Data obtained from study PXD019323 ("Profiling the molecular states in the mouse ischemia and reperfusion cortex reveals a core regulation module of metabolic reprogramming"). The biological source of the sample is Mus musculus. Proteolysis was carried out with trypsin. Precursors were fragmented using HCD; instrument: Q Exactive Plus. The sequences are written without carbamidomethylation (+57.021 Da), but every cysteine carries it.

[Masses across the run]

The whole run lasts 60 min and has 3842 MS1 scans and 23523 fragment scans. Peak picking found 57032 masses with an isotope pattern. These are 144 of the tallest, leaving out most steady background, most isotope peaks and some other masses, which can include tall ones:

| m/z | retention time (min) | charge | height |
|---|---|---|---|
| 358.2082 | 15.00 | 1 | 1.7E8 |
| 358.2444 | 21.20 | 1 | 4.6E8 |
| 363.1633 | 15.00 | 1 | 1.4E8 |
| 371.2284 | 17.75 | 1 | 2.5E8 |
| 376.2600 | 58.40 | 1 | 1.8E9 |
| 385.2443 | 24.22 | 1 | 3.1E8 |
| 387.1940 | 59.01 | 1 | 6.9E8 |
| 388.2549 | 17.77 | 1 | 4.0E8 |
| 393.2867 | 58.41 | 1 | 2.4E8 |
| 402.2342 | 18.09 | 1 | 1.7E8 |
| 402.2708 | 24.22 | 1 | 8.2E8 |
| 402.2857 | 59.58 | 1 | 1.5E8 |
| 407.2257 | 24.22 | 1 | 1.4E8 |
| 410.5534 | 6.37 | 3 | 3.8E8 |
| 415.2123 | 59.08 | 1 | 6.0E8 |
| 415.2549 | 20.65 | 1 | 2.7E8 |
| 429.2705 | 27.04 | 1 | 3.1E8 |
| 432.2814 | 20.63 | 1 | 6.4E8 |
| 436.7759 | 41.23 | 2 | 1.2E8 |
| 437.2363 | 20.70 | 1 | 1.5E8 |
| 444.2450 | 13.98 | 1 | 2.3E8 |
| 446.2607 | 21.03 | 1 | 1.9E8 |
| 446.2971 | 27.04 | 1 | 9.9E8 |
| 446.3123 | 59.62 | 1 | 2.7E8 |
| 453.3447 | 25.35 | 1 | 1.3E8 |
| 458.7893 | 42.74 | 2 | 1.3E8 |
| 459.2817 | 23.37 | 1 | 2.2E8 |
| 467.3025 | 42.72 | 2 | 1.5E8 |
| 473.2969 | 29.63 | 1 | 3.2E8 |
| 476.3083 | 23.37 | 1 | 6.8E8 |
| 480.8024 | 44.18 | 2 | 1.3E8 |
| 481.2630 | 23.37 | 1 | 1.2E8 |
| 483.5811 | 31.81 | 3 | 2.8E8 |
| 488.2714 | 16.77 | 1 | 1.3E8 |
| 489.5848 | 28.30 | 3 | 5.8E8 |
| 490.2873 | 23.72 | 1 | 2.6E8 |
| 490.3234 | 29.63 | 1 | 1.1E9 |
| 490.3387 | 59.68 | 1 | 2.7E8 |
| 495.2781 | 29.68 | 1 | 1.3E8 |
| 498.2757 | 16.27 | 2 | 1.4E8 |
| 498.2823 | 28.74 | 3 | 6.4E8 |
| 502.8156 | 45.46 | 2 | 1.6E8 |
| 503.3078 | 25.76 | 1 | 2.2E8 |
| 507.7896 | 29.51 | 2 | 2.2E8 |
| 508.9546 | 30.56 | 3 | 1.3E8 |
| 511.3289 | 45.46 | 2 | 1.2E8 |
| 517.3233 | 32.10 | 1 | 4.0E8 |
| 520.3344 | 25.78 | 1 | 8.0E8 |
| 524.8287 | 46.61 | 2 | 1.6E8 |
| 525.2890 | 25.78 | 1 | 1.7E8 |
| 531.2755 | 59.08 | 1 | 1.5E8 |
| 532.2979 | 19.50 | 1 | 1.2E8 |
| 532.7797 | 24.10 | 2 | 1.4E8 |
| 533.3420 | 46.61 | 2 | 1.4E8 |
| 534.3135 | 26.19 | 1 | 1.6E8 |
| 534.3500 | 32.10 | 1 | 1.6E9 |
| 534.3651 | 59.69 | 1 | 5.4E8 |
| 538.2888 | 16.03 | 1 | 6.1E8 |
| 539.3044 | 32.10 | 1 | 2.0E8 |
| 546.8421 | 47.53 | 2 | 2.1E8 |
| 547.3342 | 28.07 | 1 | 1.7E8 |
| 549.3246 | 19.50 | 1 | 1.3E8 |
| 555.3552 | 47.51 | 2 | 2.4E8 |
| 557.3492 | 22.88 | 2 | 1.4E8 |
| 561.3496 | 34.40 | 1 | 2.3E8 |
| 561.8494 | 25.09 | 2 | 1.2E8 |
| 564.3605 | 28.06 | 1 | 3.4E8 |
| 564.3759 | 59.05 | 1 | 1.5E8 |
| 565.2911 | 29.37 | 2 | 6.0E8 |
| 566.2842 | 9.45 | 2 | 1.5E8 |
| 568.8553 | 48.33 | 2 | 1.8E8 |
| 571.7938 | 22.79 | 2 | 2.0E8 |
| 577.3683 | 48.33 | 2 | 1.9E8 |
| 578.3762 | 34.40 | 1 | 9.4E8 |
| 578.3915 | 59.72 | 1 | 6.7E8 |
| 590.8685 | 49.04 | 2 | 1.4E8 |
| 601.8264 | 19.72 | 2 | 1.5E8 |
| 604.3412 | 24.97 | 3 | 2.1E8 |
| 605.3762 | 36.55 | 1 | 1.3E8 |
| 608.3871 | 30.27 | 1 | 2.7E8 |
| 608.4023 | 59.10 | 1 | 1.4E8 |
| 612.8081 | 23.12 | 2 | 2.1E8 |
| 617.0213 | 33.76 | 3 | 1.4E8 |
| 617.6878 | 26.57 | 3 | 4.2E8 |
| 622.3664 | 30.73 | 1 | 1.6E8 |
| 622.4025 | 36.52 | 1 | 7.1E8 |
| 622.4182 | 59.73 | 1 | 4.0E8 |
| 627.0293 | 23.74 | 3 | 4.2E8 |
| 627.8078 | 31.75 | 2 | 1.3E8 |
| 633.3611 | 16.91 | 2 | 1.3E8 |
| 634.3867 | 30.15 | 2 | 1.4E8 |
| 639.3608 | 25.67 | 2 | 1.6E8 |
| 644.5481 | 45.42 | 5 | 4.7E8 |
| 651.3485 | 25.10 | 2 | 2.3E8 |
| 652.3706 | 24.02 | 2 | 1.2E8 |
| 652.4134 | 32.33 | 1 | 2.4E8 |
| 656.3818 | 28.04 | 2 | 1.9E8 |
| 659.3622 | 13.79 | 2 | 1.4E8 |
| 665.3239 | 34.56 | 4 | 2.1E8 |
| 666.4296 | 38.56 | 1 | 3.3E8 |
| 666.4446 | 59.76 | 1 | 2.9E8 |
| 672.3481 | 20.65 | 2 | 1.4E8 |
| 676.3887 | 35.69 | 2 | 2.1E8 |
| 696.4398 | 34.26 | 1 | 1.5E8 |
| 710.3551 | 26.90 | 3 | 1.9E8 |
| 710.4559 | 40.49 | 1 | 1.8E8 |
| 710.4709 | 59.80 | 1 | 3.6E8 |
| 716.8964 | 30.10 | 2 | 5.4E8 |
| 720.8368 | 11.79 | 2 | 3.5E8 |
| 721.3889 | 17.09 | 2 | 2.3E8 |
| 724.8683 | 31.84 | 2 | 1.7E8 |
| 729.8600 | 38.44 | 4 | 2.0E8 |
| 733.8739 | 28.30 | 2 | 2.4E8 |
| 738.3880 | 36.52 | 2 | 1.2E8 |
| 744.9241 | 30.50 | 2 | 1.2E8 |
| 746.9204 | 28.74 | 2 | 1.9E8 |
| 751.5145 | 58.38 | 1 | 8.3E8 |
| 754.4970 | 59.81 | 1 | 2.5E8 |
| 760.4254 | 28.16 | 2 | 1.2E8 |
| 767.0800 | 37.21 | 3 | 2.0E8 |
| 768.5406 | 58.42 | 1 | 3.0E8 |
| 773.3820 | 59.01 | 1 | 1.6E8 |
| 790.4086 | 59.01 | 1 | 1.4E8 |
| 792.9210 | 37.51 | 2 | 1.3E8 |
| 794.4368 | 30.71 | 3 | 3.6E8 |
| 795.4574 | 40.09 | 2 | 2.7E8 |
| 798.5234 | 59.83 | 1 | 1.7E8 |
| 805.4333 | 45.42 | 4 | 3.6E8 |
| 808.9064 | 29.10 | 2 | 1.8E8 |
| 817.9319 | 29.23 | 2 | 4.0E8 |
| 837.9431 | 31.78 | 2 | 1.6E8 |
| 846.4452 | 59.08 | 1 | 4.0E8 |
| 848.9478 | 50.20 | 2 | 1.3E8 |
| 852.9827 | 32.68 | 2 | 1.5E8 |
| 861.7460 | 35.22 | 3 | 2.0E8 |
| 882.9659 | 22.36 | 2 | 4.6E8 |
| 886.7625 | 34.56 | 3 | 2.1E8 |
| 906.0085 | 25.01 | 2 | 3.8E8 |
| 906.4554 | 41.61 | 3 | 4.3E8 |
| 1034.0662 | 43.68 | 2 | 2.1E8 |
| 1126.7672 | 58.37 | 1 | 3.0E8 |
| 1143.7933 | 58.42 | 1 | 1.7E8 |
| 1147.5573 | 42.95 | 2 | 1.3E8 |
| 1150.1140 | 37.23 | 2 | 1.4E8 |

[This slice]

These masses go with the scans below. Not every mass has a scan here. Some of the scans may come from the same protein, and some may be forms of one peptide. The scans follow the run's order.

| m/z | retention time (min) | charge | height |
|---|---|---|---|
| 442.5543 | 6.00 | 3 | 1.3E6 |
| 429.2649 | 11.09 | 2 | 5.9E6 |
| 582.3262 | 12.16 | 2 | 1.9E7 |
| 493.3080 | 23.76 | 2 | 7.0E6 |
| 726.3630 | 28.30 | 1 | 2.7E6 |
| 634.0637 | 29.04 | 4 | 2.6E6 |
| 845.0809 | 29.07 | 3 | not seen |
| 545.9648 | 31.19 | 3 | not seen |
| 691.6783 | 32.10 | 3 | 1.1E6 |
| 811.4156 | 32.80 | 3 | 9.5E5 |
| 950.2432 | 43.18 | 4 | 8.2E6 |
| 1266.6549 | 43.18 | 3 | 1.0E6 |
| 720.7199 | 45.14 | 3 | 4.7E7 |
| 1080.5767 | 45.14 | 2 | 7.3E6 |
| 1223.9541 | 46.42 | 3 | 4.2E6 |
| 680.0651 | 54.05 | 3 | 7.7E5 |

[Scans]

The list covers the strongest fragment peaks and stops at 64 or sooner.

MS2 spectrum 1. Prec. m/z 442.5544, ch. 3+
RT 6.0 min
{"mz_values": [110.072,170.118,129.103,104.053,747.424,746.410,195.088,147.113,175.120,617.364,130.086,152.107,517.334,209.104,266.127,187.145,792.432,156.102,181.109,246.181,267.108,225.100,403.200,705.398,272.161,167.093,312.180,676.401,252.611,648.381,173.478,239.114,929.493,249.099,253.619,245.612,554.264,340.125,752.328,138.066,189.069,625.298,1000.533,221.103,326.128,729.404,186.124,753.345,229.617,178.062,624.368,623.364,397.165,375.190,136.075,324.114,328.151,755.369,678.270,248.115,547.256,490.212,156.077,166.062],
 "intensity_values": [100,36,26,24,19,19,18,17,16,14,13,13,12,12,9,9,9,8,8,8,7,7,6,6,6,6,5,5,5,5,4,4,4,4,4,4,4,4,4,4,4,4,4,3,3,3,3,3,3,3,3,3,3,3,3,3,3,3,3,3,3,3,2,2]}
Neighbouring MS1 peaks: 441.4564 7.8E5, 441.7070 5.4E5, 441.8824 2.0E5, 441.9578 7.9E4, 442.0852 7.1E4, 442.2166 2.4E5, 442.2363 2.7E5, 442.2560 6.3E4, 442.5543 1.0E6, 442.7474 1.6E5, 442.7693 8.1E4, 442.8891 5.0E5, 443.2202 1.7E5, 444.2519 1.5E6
Sequences that fit:
1) MGHAHSGMGK[hydroxyisobutyryl]VK, probability 90%
Annotated peaks: 104.05 (Imm-M) | 110.07 (Imm-H) | 129.10 (y1-H2O) | 130.09 (y1-NH3) | 147.11 (y1) | 189.07 (b2) | 246.18 (y2) | 266.13 (internal GHA) | 326.13 (b3) | 397.17 (b4) | 403.20 (internal MGK[hydroxyisobutyryl]) | 517.33 (y4) | 648.38 (y5) | 678.27 (b7) | 705.40 (y6) | 792.43 (y7) | 929.49 (y8) | 1000.53 (y9)

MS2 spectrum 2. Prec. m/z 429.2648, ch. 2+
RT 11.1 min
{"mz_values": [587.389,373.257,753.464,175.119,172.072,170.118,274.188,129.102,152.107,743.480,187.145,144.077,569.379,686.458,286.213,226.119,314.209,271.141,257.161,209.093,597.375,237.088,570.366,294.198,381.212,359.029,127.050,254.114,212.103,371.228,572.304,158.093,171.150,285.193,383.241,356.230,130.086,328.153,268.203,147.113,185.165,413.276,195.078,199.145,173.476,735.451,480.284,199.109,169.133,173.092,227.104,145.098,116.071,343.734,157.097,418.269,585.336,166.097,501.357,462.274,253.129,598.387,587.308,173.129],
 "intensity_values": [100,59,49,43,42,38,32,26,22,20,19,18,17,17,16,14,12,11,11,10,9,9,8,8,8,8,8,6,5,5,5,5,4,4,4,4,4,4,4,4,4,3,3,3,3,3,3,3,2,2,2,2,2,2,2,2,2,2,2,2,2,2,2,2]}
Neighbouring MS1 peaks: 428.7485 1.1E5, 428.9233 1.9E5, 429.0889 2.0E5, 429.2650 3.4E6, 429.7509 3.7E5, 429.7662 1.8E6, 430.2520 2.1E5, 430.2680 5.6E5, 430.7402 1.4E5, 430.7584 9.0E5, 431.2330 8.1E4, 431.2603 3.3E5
Sequences that fit:
1) NGVK[hydroxyisobutyryl]VVR, probability 90%
Annotated peaks: 129.10 (internal GV-CO) | 144.08 (a2) | 157.10 (internal GV) | 158.09 (y1-NH3) | 171.15 (internal VV-CO) | 172.07 (b2) | 175.12 (y1) | 199.15 (internal VV) | 253.13 (b3-H2O) | 254.11 (b3-NH3) | 257.16 (y2-NH3) | 271.14 (b3) | 274.19 (y2) | 286.21 (internal VK[hydroxyisobutyryl]-CO) | 294.20 (y4++) | 314.21 (internal VK[hydroxyisobutyryl]) | 343.73 (y5++) | 356.23 (y3-NH3) | 371.23 (internal GVK[hydroxyisobutyryl]) | 373.26 (y3) | 413.28 (internal VK[hydroxyisobutyryl]V) | 569.38 (y4-H2O) | 570.37 (y4-NH3) | 587.39 (y4) | 686.46 (y5) | 743.48 (y6)

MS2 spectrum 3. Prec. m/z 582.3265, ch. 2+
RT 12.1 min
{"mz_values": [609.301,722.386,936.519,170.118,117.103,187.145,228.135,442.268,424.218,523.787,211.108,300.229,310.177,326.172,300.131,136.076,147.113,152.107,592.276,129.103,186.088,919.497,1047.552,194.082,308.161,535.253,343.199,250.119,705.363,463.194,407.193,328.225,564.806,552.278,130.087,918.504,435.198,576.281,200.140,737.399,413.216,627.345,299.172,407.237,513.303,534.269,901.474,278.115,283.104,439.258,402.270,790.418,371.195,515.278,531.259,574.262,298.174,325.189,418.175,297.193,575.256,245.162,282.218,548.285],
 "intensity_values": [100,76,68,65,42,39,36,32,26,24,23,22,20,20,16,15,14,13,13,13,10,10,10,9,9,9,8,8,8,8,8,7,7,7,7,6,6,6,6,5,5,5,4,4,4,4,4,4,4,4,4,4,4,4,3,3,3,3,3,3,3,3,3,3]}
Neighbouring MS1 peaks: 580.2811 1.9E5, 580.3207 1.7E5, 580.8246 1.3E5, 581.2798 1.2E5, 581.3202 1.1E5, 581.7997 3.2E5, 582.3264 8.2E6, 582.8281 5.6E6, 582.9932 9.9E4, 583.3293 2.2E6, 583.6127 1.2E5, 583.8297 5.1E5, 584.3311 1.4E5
Sequences that fit:
1) VQK[hydroxyisobutyryl]IGQNYK, probability 90%
Annotated peaks: 129.10 (y1-H2O) | 130.09 (y1-NH3) | 136.08 (Imm-Y) | 147.11 (y1) | 186.09 (internal GQ) | 200.14 (a2) | 211.11 (b2-NH3) | 228.14 (b2) | 250.12 (internal NY-CO) | 278.12 (internal NY) | 298.17 (b5-NH3++) | 299.17 (internal IGQ) | 300.13 (internal GQN) | 300.23 (internal K[hydroxyisobutyryl]I-CO) | 310.18 (y2) | 328.23 (internal K[hydroxyisobutyryl]I) | 343.20 (internal QK[hydroxyisobutyryl]) | 407.19 (y3-NH3) | 413.22 (internal IGQN) | 424.22 (y3) | 442.27 (b3) | 463.19 (internal GQNY) | 513.30 (internal QK[hydroxyisobutyryl]IG) | 534.27 (y4-H2O) | 535.25 (y4-NH3) | 552.28 (y4) | 592.28 (y5-NH3) | 609.30 (y5) | 705.36 (y6-NH3) | 722.39 (y6) | 919.50 (y7-NH3) | 936.52 (y7) | 1047.55 (y8-NH3)

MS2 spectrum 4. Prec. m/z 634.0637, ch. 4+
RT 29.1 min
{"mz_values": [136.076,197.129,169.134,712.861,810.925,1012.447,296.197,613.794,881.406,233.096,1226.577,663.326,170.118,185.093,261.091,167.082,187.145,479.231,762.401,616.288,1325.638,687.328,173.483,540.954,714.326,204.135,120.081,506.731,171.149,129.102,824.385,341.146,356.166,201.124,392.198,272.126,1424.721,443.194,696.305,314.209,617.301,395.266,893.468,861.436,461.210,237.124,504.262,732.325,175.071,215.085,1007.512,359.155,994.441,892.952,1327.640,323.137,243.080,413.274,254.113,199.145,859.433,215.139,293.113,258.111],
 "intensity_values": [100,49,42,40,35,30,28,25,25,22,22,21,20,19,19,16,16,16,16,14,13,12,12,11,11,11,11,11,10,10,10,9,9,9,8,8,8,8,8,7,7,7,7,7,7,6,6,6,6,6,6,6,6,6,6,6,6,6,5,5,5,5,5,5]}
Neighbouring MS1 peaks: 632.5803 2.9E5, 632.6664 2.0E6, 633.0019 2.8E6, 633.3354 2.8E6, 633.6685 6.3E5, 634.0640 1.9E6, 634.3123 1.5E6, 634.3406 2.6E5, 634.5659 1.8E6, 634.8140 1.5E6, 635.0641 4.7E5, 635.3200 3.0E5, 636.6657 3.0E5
Sequences that fit:
1) EMLSSTTYPVVVK[hydroxyisobutyryl]MGHAHSGMGK, probability 90%
Annotated peaks: 129.10 (y1-H2O) | 136.08 (Imm-Y) | 169.13 (internal PV-CO) | 171.15 (internal VV-CO) | 175.07 (internal SS) | 197.13 (internal PV) | 199.15 (internal VV) | 201.12 (internal LS) | 204.14 (y2) | 233.10 (a2) | 243.08 (b2-H2O) | 261.09 (b2) | 296.20 (internal PVV) | 314.21 (internal VK[hydroxyisobutyryl]) | 356.17 (b3-H2O) | 392.20 (y4) | 395.27 (internal PVVV) | 443.19 (b4-H2O) | 461.21 (b4) | 479.23 (y5) | 506.73 (y10++) | 540.95 (y15+++) | 613.79 (y11++) | 616.29 (y6) | 663.33 (y12++) | 687.33 (y7) | 712.86 (y13++) | 732.33 (b7-H2O) | 762.40 (y14++) | 810.93 (y15++) | 824.39 (y8) | 881.41 (y9) | 994.44 (y10-H2O) | 1012.45 (y10) | 1226.58 (y11) | 1325.64 (y12) | 1424.72 (y13)

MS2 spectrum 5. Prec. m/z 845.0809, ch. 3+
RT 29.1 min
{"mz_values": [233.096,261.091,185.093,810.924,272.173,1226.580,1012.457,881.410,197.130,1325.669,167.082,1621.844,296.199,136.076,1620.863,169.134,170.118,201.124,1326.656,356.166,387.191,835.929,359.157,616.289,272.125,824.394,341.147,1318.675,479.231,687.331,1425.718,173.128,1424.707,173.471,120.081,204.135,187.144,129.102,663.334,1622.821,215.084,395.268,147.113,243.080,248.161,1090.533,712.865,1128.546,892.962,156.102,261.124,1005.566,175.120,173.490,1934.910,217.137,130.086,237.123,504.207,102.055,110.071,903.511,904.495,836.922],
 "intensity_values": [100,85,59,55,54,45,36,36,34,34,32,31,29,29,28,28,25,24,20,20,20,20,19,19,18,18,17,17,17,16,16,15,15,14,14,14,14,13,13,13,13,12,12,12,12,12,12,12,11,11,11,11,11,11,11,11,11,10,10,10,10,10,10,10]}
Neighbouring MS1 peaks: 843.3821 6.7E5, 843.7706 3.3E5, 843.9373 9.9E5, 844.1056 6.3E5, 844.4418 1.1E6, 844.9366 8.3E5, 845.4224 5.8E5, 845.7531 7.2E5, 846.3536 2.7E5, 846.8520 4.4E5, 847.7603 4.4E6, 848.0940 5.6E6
The same neutral mass as scan 4, in a different charge state and at about the same time. The peaks in common include that scan's y8, y9, y10, y11, y12++, y13, y13++ and y15++.
Sequences that fit:
1) EMLSSTTYPVVVK[hydroxyisobutyryl]MGHAHSGMGK, probability 90%
Annotated peaks: 102.06 (a1) | 110.07 (Imm-H) | 129.10 (y1-H2O) | 130.09 (y1-NH3) | 136.08 (Imm-Y) | 147.11 (y1) | 169.13 (internal PV-CO) | 173.13 (internal LS-CO) | 197.13 (internal PV) | 201.12 (internal LS) | 204.14 (y2) | 233.10 (a2) | 243.08 (b2-H2O) | 261.09 (b2) | 261.12 (internal YP) | 296.20 (internal PVV) | 356.17 (b3-H2O) | 395.27 (internal PVVV) | 479.23 (y5) | 616.29 (y6) | 663.33 (y12++) | 687.33 (y7) | 712.87 (y13++) | 810.92 (y15++) | 824.39 (y8) | 881.41 (y9) | 1012.46 (y10) | 1128.55 (y21-NH3++) | 1226.58 (y11) | 1325.67 (y12) | 1424.71 (y13) | 1425.72 (y13 isotope) | 1620.86 (y15)

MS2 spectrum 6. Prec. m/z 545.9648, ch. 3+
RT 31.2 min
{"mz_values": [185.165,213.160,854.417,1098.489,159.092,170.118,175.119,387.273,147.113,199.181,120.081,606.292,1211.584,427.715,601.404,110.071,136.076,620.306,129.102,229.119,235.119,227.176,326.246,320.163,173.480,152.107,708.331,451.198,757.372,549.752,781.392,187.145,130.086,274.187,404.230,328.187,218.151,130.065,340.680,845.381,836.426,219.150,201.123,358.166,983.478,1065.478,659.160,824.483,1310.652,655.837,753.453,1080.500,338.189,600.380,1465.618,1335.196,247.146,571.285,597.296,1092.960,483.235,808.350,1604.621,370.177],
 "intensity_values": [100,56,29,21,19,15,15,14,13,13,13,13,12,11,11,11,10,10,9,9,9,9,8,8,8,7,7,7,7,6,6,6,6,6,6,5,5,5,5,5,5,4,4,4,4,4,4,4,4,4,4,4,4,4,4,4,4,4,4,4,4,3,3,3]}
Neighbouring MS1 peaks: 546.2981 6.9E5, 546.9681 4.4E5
Sequences that fit:
1) VLLVIDEPHTDWAK, probability 99%
Annotated peaks: 110.07 (Imm-H) | 129.10 (y1-H2O) | 130.09 (y1-NH3) | 147.11 (y1) | 159.09 (Imm-W) | 185.17 (a2) | 199.18 (internal LL-CO) | 201.12 (y2-NH3) | 213.16 (b2) | 218.15 (y2) | 227.18 (internal LL) | 229.12 (internal ID) | 235.12 (internal PH) | 326.25 (b3) | 328.19 (internal VID) | 358.17 (internal IDE) | 370.18 (y6-H2O++) | 404.23 (y3) | 427.72 (y7++) | 451.20 (internal PHTD) | 483.24 (y8-H2O++) | 549.75 (y9++) | 597.30 (y10-H2O++) | 606.29 (y10++) | 620.31 (y5) | 655.84 (y11++) | 757.37 (y6) | 836.43 (y7-H2O) | 854.42 (y7) | 983.48 (y8) | 1080.50 (y9-H2O) | 1098.49 (y9) | 1211.58 (y10) | 1310.65 (y11)

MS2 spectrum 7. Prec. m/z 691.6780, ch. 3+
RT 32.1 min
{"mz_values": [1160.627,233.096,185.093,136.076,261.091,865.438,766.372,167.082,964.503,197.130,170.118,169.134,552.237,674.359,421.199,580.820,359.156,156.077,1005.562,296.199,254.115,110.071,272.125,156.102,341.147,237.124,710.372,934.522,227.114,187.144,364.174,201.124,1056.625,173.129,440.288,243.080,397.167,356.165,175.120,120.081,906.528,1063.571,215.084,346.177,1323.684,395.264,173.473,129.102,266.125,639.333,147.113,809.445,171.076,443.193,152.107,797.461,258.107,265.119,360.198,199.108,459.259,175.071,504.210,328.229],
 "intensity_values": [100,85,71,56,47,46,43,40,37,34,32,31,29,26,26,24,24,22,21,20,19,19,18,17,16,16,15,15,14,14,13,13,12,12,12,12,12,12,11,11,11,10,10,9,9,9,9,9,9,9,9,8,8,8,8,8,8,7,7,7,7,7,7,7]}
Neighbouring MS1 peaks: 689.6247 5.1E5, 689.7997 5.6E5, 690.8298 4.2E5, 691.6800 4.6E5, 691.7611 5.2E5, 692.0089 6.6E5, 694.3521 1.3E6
Against scan 5, the neutral mass is about 460.21 Da lighter. Shared peaks include that scan's b2. Shifted by that mass: that scan's y6 to 156.08 (y1 here), y9 to 421.20 (y4 here), y10 to 552.24 (y5 here), y11 to 766.37 (y6 here), y13 to 964.50 (y8 here).
Sequences that fit:
1) EMLSSTTYPVVVK[hydroxyisobutyryl]MGHAH, probability 90%
Annotated peaks: 110.07 (Imm-H) | 136.08 (Imm-Y) | 156.08 (y1) | 169.13 (internal PV-CO) | 173.13 (internal LS-CO) | 175.07 (internal SS) | 197.13 (internal PV) | 201.12 (internal LS) | 227.11 (y2) | 233.10 (a2) | 237.12 (internal TY-CO) | 243.08 (b2-H2O) | 261.09 (b2) | 265.12 (internal TY) | 266.13 (internal GHA) | 296.20 (internal PVV) | 346.18 (a3) | 356.17 (b3-H2O) | 364.17 (y3) | 395.26 (internal PVVV) | 397.17 (internal MGHA) | 421.20 (y4) | 443.19 (b4-H2O) | 459.26 (internal YPVV) | 552.24 (y5) | 580.82 (y10++) | 766.37 (y6) | 865.44 (y7) | 964.50 (y8) | 1063.57 (y9) | 1160.63 (y10) | 1323.68 (y11)

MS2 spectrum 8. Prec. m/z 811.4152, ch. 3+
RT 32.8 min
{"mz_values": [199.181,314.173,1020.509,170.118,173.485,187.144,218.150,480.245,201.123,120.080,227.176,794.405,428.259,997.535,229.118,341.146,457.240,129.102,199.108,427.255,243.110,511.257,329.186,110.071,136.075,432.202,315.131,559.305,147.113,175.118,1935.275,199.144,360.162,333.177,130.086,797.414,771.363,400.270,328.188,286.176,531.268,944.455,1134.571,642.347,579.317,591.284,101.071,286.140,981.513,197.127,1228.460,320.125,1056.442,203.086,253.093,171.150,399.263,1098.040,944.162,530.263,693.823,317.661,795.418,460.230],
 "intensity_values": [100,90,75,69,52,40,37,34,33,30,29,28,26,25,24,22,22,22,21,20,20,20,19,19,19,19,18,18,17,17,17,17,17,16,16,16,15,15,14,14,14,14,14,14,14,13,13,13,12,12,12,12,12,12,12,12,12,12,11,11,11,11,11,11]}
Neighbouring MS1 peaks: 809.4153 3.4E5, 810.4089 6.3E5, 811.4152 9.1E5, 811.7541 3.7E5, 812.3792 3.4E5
Sequences that fit:
1) LIGDAAK[hydroxyisobutyryl]NQVAMNPQ[Deamidated]NTVFDAK, probability 35%
Annotated peaks: 101.07 (Imm-Q) | 120.08 (Imm-F) | 129.10 (y1-H2O) | 130.09 (y1-NH3) | 147.11 (y1) | 199.18 (a2) | 201.12 (y2-NH3) | 218.15 (y2) | 227.18 (b2) | 286.14 (internal IGD) | 315.13 (internal GDAA) | 333.18 (y3) | 341.15 (internal NPQ[Deamidated]) | 457.24 (internal K[hydroxyisobutyryl]NQ) | 480.25 (y4) | 579.32 (y5) | 794.41 (y7) | 997.54 (b9) | 1020.51 (y9)

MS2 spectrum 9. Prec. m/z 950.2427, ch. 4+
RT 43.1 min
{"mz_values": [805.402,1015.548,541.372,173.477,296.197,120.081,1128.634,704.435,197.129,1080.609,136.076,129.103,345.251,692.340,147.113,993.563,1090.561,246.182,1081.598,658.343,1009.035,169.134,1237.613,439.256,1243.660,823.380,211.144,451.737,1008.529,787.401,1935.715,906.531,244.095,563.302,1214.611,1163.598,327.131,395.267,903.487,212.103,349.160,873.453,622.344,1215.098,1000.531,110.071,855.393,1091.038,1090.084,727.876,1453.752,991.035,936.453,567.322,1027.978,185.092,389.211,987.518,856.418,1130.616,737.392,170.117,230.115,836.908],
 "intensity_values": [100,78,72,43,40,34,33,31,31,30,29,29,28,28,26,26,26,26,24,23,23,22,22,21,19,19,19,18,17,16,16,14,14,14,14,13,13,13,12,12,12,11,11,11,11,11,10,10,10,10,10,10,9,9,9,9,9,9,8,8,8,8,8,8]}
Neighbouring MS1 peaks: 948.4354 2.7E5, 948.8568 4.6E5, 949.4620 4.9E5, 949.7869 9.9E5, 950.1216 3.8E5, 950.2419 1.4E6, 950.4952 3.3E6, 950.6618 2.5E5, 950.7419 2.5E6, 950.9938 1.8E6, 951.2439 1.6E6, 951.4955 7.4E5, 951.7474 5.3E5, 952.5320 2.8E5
Sequences that fit:
1) KLGTEEFPLIDQTFYPNHK[hydroxyisobutyryl]EMLSSTTYPVVVK, probability 85%
Annotated peaks: 110.07 (Imm-H) | 120.08 (Imm-F) | 129.10 (y1-H2O) | 136.08 (Imm-Y) | 147.11 (y1) | 169.13 (internal PV-CO) | 197.13 (internal PV) | 211.14 (internal PL) | 212.10 (internal PN) | 230.12 (internal QT) | 244.10 (internal DQ) | 246.18 (y2) | 296.20 (internal PVV) | 345.25 (y3) | 395.27 (internal PVVV) | 439.26 (internal PLID) | 451.74 (b8++) | 541.37 (y5) | 658.34 (b6) | 692.34 (internal PNHK[hydroxyisobutyryl]E) | 704.44 (y6) | 727.88 (b13-H2O++) | 787.40 (b7-H2O) | 805.40 (b7) | 823.38 (internal PNHK[hydroxyisobutyryl]EM) | 906.53 (y8) | 993.56 (y9) | 1008.53 (y17++) | 1009.04 (y17++ isotope) | 1015.55 (b9) | 1090.56 (y27+++) | 1128.63 (b10) | 1163.60 (y19++) | 1237.61 (b20++) | 1243.66 (b11) | 1453.75 (y13)

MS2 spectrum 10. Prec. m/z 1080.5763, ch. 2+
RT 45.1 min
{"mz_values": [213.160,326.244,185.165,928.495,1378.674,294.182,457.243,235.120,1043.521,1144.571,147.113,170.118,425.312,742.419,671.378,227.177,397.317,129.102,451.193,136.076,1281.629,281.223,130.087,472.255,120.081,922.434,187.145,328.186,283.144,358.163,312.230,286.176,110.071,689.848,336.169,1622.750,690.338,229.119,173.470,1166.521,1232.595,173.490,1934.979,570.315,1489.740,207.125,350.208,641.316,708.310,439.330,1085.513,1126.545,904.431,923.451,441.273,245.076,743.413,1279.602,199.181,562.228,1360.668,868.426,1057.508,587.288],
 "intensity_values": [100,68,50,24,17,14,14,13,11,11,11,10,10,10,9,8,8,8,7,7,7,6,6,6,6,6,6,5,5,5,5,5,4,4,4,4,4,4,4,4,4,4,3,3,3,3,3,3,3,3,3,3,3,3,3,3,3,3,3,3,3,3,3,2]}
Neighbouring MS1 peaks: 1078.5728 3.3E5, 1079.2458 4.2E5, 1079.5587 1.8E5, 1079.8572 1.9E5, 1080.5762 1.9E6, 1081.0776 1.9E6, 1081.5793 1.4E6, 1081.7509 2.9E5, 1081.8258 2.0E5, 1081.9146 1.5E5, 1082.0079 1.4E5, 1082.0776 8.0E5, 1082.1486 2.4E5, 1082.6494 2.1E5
Relative to scan 6, this peptide measures about 524.27 Da heavier. Shared peaks include scan 6's b2, b3 and y1. Moved by the same mass: scan 6's y2 to 742.42 (y5 here), y3 to 928.50 (y6 here), y5 to 1144.57 (y8 here), y6 to 1281.63 (y9 here), y7 to 1378.67 (y10 here).
Sequences that fit:
1) VLLVIDEPHTDWAK[hydroxyisobutyryl]YFK, probability 90%
Annotated peaks: 110.07 (Imm-H) | 120.08 (Imm-F) | 129.10 (y1-H2O) | 130.09 (y1-NH3) | 136.08 (Imm-Y) | 147.11 (y1) | 185.17 (a2) | 199.18 (internal LL-CO) | 207.13 (internal PH-CO) | 213.16 (b2) | 227.18 (internal LL) | 229.12 (internal ID) | 235.12 (internal PH) | 245.08 (internal DE) | 286.18 (internal AK[hydroxyisobutyryl]) | 294.18 (y2) | 326.24 (b3) | 328.19 (internal VID) | 336.17 (internal PHT) | 358.16 (internal IDE) | 397.32 (a4) | 425.31 (b4) | 439.33 (internal LLVI) | 441.27 (internal LVID) | 451.19 (internal PHTD) | 457.24 (y3) | 472.26 (internal WAK[hydroxyisobutyryl]) | 641.32 (y9++) | 671.38 (y4) | 689.85 (y10++) | 708.31 (internal PHTDWA) | 742.42 (y5) | 868.43 (y13++) | 928.50 (y6) | 1043.52 (y7) | 1144.57 (y8) | 1281.63 (y9) | 1360.67 (y10-H2O) | 1378.67 (y10) | 1622.75 (y12)

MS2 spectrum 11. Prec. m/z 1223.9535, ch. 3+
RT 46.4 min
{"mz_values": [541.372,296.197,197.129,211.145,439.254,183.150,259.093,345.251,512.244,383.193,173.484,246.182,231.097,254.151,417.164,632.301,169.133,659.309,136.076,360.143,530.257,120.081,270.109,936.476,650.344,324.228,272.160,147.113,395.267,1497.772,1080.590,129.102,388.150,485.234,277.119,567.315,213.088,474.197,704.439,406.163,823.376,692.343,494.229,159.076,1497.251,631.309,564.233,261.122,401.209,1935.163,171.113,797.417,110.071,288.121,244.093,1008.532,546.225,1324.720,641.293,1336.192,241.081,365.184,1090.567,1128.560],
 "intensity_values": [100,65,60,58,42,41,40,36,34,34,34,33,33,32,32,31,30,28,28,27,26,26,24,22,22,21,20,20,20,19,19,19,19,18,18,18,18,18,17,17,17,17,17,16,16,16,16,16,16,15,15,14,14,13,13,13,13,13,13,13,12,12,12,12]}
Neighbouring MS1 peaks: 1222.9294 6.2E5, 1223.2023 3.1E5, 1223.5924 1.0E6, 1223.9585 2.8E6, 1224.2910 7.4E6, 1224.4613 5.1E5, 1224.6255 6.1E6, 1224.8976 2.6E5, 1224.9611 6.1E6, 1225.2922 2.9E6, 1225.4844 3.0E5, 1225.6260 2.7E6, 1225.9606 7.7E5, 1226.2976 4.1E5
Sequences that fit:
1) LGTEEFPLIDQTFYPNHK[hydroxyisobutyryl]EMLSSTTYPVVVK, probability 35%
Annotated peaks: 110.07 (Imm-H) | 120.08 (Imm-F) | 129.10 (y1-H2O) | 136.08 (Imm-Y) | 147.11 (y1) | 171.11 (b2) | 246.18 (y2) | 254.15 (b3-H2O) | 270.11 (internal GTE-H2O) | 272.16 (b3) | 288.12 (internal GTE) | 296.20 (internal PVV) | 324.23 (internal PLI) | 345.25 (y3) | 360.14 (internal TEE) | 383.19 (b4-H2O) | 388.15 (internal EEF-H2O) | 395.27 (internal PVVV) | 401.21 (b4) | 406.16 (internal EEF) | 417.16 (internal GTEE) | 439.25 (internal PLID) | 512.24 (b5-H2O) | 541.37 (y5) | 567.32 (internal PLIDQ) | 659.31 (b6-H2O) | 704.44 (y6) | 823.38 (internal PNHK[hydroxyisobutyryl]EM) | 1008.53 (y17++) | 1080.59 (y10) | 1324.72 (y12) | 1497.25 (y25++)

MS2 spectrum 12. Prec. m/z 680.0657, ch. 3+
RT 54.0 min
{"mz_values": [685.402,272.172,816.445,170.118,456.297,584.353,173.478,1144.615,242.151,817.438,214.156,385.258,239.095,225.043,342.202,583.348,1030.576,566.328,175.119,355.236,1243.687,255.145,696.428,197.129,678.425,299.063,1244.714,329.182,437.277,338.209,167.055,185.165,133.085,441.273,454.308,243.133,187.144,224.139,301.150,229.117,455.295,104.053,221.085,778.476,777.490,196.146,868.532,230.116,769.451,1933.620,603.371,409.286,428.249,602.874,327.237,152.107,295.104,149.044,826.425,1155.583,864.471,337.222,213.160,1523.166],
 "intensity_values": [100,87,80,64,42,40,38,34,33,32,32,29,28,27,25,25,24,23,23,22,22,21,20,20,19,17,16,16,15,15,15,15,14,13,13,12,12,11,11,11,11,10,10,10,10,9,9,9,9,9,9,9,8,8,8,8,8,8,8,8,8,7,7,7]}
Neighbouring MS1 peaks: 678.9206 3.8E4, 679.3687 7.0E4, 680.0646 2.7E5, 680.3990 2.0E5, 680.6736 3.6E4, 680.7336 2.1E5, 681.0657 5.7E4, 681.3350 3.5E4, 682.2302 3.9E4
Sequences that fit:
1) QLIVELVVNK[hydroxyisobutyryl]MTQALPR, probability 90%
Annotated peaks: 104.05 (Imm-M) | 175.12 (y1) | 185.17 (internal IV-CO) | 213.16 (internal IV) | 214.16 (a2) | 224.14 (b2-H2O) | 229.12 (internal VE) | 230.12 (internal TQ) | 242.15 (b2) | 243.13 (internal EL) | 255.15 (y2-NH3) | 272.17 (y2) | 301.15 (internal TQA) | 327.24 (a3) | 329.18 (internal NK[hydroxyisobutyryl]) | 337.22 (b3-H2O) | 338.21 (b3-NH3) | 342.20 (internal IVE) | 355.24 (b3) | 385.26 (y3) | 437.28 (b4-NH3) | 441.27 (internal VELV) | 454.31 (b4) | 456.30 (y4) | 566.33 (b5-NH3) | 583.35 (b5) | 584.35 (y5) | 602.87 (b10-H2O++) | 603.37 (b10-NH3++) | 678.43 (b6-H2O) | 685.40 (y6) | 696.43 (b6) | 777.49 (b7-H2O) | 778.48 (b7-NH3) | 816.45 (y7) | 1030.58 (y8) | 1144.62 (y9) | 1243.69 (y10)

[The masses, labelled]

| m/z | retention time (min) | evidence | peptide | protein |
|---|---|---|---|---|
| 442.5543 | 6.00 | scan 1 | MGHAHSGMGK[hydroxyisobutyryl]VK | Syn1 |
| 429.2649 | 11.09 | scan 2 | NGVK[hydroxyisobutyryl]VVR | Syn1 |
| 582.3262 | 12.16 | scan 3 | VQK[hydroxyisobutyryl]IGQNYK | Syn1 |
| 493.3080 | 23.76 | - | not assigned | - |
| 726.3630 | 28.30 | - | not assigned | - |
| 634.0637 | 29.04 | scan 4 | EMLSSTTYPVVVK[hydroxyisobutyryl]MGHAHSGMGK | Syn1 |
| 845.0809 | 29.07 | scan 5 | EMLSSTTYPVVVK[hydroxyisobutyryl]MGHAHSGMGK | Syn1 |
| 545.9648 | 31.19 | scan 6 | VLLVIDEPHTDWAK | Syn1 |
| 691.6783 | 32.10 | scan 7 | EMLSSTTYPVVVK[hydroxyisobutyryl]MGHAH | Syn1 |
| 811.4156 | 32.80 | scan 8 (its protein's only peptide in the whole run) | LIGDAAK[hydroxyisobutyryl]NQVAMNPQ[Deamidated]NTVFDAK (only a guess) | Hspa1l, if the peptide is right (rests on one peptide) |
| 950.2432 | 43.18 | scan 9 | KLGTEEFPLIDQTFYPNHK[hydroxyisobutyryl]EMLSSTTYPVVVK | Syn1 |
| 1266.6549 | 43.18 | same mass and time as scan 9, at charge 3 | KLGTEEFPLIDQTFYPNHK[hydroxyisobutyryl]EMLSSTTYPVVVK | Syn1 |
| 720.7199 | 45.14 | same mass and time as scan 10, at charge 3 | VLLVIDEPHTDWAK[hydroxyisobutyryl]YFK | Syn1 |
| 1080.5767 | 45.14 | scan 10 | VLLVIDEPHTDWAK[hydroxyisobutyryl]YFK | Syn1 |
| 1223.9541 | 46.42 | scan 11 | LGTEEFPLIDQTFYPNHK[hydroxyisobutyryl]EMLSSTTYPVVVK (only a guess) | Syn1, if the peptide is right |
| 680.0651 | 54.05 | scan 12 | QLIVELVVNK[hydroxyisobutyryl]MTQALPR | Syn1 |

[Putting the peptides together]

- Scans 1, 2, 3, 4, 5, 6, 7, 9, 10 and 12: 9 peptides of Synapsin-1 (Syn1, O88935). These scans cover residues 115-131, 170-176, 238-281, 316-324 and 404-420 of its 706 residues. Scan 11 may belong here too.